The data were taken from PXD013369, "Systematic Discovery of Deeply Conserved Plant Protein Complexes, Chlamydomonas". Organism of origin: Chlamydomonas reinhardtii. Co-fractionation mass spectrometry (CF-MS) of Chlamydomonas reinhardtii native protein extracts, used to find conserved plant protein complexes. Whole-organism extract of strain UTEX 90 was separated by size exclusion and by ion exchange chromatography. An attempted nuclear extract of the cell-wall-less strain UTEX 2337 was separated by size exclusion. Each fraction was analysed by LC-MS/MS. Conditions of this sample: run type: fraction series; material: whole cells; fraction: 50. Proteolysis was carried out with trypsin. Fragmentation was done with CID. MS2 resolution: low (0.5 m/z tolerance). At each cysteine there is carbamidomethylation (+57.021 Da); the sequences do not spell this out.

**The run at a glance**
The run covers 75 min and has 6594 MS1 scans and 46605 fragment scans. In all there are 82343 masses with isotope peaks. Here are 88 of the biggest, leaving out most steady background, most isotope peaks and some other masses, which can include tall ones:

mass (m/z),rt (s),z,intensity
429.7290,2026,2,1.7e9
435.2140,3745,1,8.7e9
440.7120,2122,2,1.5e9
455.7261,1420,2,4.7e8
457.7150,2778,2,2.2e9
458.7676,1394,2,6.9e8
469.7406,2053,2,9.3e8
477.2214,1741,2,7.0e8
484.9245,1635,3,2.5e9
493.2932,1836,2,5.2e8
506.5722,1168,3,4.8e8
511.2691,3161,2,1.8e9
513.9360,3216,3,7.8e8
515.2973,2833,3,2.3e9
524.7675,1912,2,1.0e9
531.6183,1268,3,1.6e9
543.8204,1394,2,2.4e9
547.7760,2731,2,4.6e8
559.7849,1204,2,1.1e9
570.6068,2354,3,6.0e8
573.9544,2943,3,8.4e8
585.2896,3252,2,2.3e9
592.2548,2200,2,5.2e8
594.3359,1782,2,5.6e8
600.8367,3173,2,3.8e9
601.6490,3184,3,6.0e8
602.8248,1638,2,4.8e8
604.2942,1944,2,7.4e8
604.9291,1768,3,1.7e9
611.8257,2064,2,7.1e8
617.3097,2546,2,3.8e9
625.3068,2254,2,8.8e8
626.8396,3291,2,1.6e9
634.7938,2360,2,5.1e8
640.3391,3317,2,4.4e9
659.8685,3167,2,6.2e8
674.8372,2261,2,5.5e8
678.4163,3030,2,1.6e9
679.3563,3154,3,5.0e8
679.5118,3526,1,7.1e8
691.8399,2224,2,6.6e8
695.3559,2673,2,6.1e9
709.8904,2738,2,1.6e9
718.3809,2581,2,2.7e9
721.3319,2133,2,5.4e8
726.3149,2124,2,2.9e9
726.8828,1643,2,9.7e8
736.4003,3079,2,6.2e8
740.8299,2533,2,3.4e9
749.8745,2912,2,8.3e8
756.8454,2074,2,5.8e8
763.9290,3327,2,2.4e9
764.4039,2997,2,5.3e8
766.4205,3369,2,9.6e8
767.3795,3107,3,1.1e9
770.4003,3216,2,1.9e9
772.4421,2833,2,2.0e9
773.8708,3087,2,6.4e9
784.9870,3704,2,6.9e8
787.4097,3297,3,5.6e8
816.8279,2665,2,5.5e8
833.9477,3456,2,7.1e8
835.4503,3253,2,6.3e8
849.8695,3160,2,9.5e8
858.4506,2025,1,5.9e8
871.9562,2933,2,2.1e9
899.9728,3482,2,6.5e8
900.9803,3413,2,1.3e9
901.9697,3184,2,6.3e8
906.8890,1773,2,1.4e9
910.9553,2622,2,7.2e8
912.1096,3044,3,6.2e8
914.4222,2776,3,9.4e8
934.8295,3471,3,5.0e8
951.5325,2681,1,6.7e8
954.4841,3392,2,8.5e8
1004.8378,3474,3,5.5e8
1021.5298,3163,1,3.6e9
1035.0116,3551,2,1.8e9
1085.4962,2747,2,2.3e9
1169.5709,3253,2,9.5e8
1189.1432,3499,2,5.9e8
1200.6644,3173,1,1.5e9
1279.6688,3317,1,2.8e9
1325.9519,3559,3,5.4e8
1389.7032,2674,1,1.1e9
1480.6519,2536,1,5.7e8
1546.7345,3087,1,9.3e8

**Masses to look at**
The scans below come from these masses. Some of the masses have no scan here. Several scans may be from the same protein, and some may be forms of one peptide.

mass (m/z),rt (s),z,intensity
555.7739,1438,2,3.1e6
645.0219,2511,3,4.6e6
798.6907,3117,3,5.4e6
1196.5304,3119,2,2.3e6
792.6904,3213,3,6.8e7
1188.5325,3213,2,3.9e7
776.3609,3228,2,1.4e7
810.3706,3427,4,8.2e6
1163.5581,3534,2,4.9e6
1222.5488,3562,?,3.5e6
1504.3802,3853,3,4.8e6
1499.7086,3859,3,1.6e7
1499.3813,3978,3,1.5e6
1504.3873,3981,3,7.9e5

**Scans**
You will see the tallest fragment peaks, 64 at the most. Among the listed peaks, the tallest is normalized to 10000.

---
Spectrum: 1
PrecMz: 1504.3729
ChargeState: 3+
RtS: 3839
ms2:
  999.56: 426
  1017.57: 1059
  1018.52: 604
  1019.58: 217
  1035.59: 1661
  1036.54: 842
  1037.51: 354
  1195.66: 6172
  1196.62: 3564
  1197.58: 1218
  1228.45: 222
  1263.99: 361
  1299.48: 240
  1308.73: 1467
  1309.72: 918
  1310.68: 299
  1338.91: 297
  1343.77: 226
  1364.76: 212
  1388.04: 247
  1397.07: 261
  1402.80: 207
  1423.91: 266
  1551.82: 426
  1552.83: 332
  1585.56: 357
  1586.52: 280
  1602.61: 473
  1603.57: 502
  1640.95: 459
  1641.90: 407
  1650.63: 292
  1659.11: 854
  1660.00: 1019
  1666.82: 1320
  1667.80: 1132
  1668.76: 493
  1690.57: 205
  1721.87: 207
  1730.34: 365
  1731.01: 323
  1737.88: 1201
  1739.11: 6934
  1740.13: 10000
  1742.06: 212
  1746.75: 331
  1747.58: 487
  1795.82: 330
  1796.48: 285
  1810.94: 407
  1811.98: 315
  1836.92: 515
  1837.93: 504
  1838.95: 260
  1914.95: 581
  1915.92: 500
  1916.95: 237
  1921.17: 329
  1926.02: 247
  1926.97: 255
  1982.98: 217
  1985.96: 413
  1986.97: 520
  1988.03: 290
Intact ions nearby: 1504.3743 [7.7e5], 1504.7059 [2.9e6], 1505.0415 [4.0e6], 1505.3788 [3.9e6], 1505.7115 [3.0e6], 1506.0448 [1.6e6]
Putative peptide: M[Oxidation]FETFSYLPPLSDEQIAAQVDYIVAN[Deamidated]GWIPCLEFAESDK - fairly high
Peaks accounted for:
1195.66: y10
1308.73: y11
1551.82: y13
1666.82: y14
1737.88: y15
1836.92: y16
1585.56: y28++
1690.57: y30++
1739.11: y31++
1035.59: b8
1914.95: b16
1985.96: b17
1659.11: b29++
1017.57: b8-H2O
1018.52: b8-H2O 13C
1036.54: b8 13C
1196.62: y10 13C
1309.72: y11 13C
1552.83: y13 13C
1667.80: y14 13C
1837.93: y16 13C
1915.92: b16 13C
1986.97: b17 13C

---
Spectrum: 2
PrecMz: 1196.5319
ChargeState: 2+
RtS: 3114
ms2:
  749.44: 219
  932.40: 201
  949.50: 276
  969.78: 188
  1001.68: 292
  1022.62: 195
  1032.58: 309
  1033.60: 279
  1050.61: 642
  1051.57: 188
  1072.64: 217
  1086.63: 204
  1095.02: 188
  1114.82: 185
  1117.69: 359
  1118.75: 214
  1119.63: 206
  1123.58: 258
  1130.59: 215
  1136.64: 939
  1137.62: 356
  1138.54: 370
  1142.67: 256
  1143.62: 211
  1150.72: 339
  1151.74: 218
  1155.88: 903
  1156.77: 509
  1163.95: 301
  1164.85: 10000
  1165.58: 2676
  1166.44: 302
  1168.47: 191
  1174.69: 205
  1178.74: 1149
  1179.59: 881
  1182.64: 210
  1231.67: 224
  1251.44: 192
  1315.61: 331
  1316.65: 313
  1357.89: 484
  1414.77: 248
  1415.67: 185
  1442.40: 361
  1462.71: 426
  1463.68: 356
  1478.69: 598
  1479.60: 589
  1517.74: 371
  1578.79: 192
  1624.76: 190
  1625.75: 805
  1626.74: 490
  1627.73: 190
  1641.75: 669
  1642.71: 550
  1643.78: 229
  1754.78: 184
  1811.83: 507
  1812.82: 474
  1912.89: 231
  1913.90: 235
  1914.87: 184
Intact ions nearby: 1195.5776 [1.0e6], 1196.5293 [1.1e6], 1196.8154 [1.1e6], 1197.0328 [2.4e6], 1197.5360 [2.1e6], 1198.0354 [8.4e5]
Putative peptide: FGSVSCLYYDNRYWTM[Oxidation]WK - fairly high
Peaks accounted for:
1086.63: y7
1315.61: y9
1478.69: y10
1641.75: y11
1462.71: b12
1625.75: b13
1811.83: b14
1912.89: b15
749.44: y5-H2O
1182.64: y8-H2O
1624.76: y11-NH3
1316.65: y9 13C
1463.68: b12 13C
1479.60: y10 13C
1626.74: b13 13C
1642.71: y11 13C
1812.82: b14 13C
1913.90: b15 13C

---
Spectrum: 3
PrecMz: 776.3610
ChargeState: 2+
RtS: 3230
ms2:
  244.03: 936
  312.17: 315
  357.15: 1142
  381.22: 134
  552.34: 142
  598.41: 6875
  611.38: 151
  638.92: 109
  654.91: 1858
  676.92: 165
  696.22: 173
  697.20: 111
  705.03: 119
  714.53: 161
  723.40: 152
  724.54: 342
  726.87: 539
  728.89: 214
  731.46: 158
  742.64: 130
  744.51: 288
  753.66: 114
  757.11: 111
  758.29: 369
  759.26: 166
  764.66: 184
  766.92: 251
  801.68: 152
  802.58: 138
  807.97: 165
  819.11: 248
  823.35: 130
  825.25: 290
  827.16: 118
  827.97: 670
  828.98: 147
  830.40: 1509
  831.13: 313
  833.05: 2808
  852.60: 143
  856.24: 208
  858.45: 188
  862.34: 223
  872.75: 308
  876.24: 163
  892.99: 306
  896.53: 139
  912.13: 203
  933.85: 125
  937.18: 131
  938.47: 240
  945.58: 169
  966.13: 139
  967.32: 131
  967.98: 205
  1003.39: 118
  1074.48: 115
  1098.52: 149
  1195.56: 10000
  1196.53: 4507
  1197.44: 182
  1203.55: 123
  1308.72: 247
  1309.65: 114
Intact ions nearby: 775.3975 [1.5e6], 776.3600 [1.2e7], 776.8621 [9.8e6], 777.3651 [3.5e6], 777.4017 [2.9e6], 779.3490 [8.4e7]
Putative peptide: GWIPCLEFAESDK - high
Peaks accounted for:
825.25: y7
938.47: y8
1195.56: y10
598.41: y10++
1308.72: y11
654.91: y11++
244.03: b2
357.15: b3
856.24: b7
1196.53: y10 13C
1309.65: y11 13C

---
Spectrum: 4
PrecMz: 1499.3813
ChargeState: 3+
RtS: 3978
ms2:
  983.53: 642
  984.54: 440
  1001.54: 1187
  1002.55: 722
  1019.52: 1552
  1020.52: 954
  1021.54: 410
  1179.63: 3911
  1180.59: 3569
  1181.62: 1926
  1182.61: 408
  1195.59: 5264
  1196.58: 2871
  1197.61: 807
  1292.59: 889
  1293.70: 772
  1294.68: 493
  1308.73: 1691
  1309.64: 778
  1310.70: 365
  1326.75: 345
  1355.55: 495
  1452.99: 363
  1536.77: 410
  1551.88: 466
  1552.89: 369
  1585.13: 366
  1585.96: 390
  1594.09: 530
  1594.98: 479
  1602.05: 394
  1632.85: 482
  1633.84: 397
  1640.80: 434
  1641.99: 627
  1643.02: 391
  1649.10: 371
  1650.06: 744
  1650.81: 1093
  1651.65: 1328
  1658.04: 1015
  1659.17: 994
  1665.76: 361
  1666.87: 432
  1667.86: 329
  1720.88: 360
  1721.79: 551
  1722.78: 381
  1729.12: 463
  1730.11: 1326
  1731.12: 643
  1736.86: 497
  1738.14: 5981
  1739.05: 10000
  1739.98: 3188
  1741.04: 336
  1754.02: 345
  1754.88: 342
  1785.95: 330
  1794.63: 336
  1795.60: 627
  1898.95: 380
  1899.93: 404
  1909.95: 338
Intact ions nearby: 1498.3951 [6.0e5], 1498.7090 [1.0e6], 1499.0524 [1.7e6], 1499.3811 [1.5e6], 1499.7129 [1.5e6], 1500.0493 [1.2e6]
Putative peptide: MFETFSYLPPLSDEQIAAQVDYIVANGWIPCLEFAESDK via the M+2 peak - medium; alternatively MFETFSYLPPLSDEQIAAQVDYIVAN[Deamidated]GWIPCLEFAESDK via the M+1 peak - very low
Peaks accounted for under the best match:
1195.59: y10
1308.73: y11
1551.88: y13
1665.76: y14
1736.86: y15
1738.14: y31++
1019.52: b8
1326.75: b11
1658.04: b14
1785.95: b15
1898.95: b16
1001.54: b8-H2O
1002.55: b8-H2O 13C
1020.52: b8 13C
1196.58: y10 13C
1309.64: y11 13C
1552.89: y13 13C
1659.17: b14 13C
1666.87: y14 13C

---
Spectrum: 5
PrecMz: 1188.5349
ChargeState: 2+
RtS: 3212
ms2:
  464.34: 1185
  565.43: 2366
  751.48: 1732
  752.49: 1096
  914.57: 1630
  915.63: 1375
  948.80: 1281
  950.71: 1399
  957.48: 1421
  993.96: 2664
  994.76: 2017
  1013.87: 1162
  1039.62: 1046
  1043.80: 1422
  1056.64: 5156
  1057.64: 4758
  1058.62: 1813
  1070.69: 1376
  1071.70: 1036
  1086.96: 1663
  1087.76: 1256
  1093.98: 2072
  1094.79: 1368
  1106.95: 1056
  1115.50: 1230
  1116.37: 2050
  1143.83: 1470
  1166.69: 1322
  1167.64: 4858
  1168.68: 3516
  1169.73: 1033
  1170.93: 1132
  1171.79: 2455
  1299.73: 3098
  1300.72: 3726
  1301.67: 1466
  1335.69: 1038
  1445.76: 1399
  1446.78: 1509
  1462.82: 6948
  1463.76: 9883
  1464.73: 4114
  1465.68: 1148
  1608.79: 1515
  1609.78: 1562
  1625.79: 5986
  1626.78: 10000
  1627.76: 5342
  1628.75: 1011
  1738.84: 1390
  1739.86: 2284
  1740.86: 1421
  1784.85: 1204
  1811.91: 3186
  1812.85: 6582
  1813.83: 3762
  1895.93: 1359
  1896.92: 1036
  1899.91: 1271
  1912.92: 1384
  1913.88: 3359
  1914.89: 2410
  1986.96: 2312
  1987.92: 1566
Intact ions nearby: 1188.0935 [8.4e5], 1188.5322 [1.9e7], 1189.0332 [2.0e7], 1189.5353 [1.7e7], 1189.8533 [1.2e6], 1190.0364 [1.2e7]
Against scan 2, the neutral mass is about 15.99 Da lighter. Shared peaks include that scan's b14 and b15. Shifted by that mass: scan 2's y7 to 1070.69, y9 to 1299.73, y10 to 1462.82, y11 to 1625.79.
Putative peptide: FGSVSCLYYDNRYWTMWK - high
Peaks accounted for:
464.34: y3
565.43: y4
1070.69: y7
1299.73: y9
1462.82: y10
1625.79: y11
1738.84: y12
1811.91: b14
1912.92: b15
1166.69: y8-H2O
1167.64: y8-NH3
1895.93: b15-NH3
751.48: b7 or y5
914.57: y6 or b8
1445.76: b12-NH3 or y10-NH3
1608.79: b13-NH3 or y11-NH3
1071.70: y7 13C
1168.68: y8-NH3 13C
1896.92: b15-NH3 13C

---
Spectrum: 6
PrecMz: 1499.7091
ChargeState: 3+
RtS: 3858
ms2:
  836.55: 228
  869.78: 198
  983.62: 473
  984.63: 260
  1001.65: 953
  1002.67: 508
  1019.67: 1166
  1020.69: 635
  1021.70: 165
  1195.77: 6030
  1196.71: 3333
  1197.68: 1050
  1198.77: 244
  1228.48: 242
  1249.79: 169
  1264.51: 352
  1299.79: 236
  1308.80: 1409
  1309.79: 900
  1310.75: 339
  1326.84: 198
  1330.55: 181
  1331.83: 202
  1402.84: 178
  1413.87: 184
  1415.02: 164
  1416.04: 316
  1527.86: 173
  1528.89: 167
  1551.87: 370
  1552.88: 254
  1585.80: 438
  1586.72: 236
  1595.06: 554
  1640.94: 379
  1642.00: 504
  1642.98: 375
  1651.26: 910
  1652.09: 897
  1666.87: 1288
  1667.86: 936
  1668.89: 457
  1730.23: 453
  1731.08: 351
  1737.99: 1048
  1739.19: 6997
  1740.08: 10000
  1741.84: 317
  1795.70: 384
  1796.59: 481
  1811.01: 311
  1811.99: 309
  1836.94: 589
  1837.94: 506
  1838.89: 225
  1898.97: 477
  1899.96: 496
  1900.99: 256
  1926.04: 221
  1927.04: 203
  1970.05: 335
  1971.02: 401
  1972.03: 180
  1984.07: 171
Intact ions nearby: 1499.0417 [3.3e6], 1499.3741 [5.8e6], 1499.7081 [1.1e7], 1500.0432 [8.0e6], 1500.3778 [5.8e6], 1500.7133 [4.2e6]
Putative peptide: MFETFSYLPPLSDEQIAAQVDYIVAN[Deamidated]GWIPCLEFAESDK via the M+2 peak - fairly high
Peaks accounted for:
1195.77: y10
1308.80: y11
1551.87: y13
1666.87: y14
1737.99: y15
1836.94: y16
1228.48: y21++
1739.19: y31++
1795.70: y32++
1019.67: b8
1326.84: b11
1413.87: b12
1898.97: b16
1970.05: b17
1651.26: b29++
1001.65: b8-H2O
1002.67: b8-H2O 13C
1020.69: b8 13C
1196.71: y10 13C
1309.79: y11 13C
1415.02: b12 13C
1552.88: y13 13C
1667.86: y14 13C
1837.94: y16 13C
1899.96: b16 13C
1971.02: b17 13C

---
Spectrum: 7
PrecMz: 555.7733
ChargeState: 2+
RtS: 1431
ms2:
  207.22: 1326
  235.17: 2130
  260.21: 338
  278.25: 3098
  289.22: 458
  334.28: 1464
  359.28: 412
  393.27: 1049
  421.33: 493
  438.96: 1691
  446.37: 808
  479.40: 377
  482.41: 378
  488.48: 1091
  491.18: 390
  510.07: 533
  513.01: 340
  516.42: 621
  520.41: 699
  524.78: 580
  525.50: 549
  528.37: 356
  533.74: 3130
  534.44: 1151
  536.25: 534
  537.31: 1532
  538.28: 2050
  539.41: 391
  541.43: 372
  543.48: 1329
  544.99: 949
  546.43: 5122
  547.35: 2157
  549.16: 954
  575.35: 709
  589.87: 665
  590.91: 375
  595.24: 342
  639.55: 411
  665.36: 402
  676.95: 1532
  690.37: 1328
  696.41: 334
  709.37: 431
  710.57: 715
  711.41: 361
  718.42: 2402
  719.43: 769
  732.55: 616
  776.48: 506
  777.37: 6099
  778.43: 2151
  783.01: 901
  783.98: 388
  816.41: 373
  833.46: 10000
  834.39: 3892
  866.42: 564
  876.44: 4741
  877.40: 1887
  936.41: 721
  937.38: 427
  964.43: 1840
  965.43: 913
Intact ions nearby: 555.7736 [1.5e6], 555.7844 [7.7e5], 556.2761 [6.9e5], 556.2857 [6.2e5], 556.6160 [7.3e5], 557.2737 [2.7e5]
Putative peptide: AYVSN[Deamidated]ESAIR - high
Peaks accounted for:
359.28: y3
446.37: y4
575.35: y5
690.37: y6
777.37: y7
876.44: y8
438.96: y8++
520.41: y9++
235.17: b2
334.28: b3
421.33: b4
536.25: b5
665.36: b6
936.41: b9
207.22: a2
393.27: a4
546.43: p-H2O++
778.43: y7 13C
877.40: y8 13C
937.38: b9 13C

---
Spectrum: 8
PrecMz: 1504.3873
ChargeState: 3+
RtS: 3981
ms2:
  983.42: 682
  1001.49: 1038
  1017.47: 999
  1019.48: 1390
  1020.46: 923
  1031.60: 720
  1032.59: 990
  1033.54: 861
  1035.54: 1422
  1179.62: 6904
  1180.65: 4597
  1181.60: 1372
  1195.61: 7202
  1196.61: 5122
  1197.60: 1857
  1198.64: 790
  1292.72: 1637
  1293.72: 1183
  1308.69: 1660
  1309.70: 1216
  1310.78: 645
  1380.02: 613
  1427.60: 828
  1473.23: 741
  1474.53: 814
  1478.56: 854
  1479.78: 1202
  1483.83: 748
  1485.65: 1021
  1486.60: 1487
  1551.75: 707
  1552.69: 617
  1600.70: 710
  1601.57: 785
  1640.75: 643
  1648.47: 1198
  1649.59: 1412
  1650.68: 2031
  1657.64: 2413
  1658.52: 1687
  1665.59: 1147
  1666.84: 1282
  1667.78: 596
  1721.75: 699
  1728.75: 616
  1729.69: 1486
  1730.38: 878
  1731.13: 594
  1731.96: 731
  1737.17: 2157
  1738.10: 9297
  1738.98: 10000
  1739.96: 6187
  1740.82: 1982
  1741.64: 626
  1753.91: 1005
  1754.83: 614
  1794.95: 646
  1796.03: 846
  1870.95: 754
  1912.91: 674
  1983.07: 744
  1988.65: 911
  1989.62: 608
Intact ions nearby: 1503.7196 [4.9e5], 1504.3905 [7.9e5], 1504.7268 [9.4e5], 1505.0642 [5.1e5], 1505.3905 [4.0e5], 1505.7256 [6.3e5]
Putative peptide: M[Oxidation]FETFSYLPPLSDEQIAAQVDYIVANGWIPCLEFAESDK via the M+1 peak - very low; alternatively M[Oxidation]FETFSYLPPLSDEQIAAQVDYIVAN[Deamidated]GWIPCLEFAESDK - very low
Peaks accounted for under the best match:
1195.61: y10
1308.69: y11
1551.75: y13
1665.59: y14
1483.83: y26++
1738.10: y31++
1794.95: y32++
1035.54: b8
1017.47: b8-H2O
1649.59: b29-H2O++
1196.61: y10 13C
1309.70: y11 13C
1552.69: y13 13C

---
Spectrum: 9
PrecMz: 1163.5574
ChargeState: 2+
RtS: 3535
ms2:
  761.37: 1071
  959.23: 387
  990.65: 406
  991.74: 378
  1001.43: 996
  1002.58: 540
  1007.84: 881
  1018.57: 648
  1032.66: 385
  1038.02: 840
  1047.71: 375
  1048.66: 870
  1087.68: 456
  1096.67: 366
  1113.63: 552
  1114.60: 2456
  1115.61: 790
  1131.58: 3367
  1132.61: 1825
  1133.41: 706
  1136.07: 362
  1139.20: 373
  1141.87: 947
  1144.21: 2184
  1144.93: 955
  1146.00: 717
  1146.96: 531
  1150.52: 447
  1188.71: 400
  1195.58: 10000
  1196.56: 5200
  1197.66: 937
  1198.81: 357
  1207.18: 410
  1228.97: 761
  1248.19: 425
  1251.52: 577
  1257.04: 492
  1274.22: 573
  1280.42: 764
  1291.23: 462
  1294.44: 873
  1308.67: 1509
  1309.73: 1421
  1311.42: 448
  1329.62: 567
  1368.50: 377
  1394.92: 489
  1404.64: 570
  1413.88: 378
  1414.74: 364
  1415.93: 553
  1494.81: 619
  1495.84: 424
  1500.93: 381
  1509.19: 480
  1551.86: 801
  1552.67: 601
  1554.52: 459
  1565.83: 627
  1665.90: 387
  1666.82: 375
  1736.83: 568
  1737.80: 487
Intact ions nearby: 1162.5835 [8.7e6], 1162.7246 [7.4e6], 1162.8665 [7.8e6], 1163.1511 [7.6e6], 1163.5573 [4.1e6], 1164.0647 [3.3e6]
Against scan 3, the neutral mass is about 774.39 Da heavier. Shared peaks include scan 3's y10 and y11. Moved by the same mass: that scan's b2 to 1018.57 (b9 here), b3 to 1131.58 (b10 here).
Putative peptide: VDYIVANGWIPCLEFAESDK - fairly high
Peaks accounted for:
1195.58: y10
1308.67: y11
1494.81: y12
1551.86: y13
1665.90: y14
1736.83: y15
1018.57: b9
1131.58: b10
1001.43: b9-NH3
1113.63: b10-H2O
1114.60: b10-NH3
990.65: a9
1002.58: b9-NH3 13C
1115.61: b10-NH3 13C
1132.61: b10 13C
1196.56: y10 13C
1309.73: y11 13C
1495.84: y12 13C
1552.67: y13 13C
1666.82: y14 13C
1737.80: y15 13C

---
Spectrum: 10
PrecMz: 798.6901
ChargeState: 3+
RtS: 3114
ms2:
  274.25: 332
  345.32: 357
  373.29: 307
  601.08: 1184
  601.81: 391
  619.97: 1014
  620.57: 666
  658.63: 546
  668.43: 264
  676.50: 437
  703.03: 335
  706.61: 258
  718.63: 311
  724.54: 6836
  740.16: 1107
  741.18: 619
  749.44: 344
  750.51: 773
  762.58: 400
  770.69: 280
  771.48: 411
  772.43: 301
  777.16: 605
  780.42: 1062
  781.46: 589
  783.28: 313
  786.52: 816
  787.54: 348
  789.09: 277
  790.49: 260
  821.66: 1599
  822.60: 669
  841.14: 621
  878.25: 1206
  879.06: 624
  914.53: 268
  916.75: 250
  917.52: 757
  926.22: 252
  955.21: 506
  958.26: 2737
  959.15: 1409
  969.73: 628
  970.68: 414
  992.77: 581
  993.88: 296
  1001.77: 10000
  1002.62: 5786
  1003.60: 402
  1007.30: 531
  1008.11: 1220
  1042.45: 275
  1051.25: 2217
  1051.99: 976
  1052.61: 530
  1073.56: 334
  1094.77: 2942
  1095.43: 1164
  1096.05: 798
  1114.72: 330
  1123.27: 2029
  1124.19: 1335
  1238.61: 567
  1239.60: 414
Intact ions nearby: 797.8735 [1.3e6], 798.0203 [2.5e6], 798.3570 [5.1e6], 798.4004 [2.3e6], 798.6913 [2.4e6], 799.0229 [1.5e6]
Putative peptide: FGSVSCLYYDN[Deamidated]RYWTM[Oxidation]WK via the M+1 peak - low; alternatively FGSVSCLYYDNRYWTM[Oxidation]WK via the M+2 peak - very low
Peaks accounted for under the best match:
740.16: y10++
821.66: y11++
878.25: y12++
958.26: y13++
1001.77: y14++
1051.25: y15++
1094.77: y16++
914.53: b8
724.54: y16-H2O+++

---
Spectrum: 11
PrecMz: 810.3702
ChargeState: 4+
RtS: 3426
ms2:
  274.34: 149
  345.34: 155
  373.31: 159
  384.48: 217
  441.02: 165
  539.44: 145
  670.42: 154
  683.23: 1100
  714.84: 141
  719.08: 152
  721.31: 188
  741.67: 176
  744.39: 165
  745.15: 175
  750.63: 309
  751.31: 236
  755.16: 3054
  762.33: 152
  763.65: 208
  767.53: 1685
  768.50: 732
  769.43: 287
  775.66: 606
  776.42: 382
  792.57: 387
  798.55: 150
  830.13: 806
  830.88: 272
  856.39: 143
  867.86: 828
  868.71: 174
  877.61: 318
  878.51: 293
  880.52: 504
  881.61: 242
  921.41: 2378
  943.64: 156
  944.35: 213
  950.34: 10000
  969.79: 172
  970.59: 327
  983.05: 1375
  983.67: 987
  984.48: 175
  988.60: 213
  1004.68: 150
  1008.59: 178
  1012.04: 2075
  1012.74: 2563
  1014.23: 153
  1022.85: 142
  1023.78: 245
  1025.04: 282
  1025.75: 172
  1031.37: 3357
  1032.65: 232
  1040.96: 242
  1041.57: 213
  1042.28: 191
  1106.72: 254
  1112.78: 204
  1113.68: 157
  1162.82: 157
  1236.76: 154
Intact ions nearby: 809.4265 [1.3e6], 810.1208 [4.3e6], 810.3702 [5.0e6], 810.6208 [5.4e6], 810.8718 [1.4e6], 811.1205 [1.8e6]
Putative peptide: FGSVSCLYYDNRYWTMWKLPMFGCR via the M+1 peak - fairly high
Peaks accounted for:
767.53: y6
880.52: y7
1023.78: y15++
775.66: y17+++
830.13: y18+++
867.86: y19+++
983.05: y22+++
1012.04: y23+++
751.31: b7
768.50: y6 13C
881.61: y7 13C

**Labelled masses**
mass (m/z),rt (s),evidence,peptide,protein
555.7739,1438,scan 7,AYVSN[Deamidated]ESAIR,RBCS2 (or a close relative)
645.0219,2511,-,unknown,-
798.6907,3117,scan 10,FGSVSCLYYDN[Deamidated]RYWTM[Oxidation]WK via the M+1 peak (uncertain),RBCS2 (or a close relative)
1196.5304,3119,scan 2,FGSVSCLYYDNRYWTM[Oxidation]WK,RBCS2 (or a close relative)
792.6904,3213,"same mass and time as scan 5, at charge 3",FGSVSCLYYDNRYWTMWK,RBCS2 (or a close relative)
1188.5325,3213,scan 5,FGSVSCLYYDNRYWTMWK,RBCS2 (or a close relative)
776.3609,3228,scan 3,GWIPCLEFAESDK,RBCS2
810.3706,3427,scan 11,FGSVSCLYYDNRYWTMWKLPMFGCR via the M+1 peak,RBCS2 (or a close relative)
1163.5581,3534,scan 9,VDYIVANGWIPCLEFAESDK,RBCS2
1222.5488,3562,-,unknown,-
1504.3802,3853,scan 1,M[Oxidation]FETFSYLPPLSDEQIAAQVDYIVAN[Deamidated]GWIPCLEFAESDK,RBCS2
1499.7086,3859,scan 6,MFETFSYLPPLSDEQIAAQVDYIVAN[Deamidated]GWIPCLEFAESDK via the M+2 peak,RBCS2
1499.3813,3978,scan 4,MFETFSYLPPLSDEQIAAQVDYIVANGWIPCLEFAESDK via the M+2 peak (uncertain),RBCS2
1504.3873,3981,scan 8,M[Oxidation]FETFSYLPPLSDEQIAAQVDYIVANGWIPCLEFAESDK via the M+1 peak (only a guess),"RBCS2, if the peptide is right"

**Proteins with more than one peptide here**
- Scans 1, 2, 3, 4, 5, 6, 7, 9, 10 and 11: 6 peptides of Ribulose bisphosphate carboxylase small subunit, chloroplastic 2 (RBCS2, P08475). These scans cover residues 56-129 of its 185 residues. 3 of the peptides could also come from a close relative. Scan 8 may belong here too.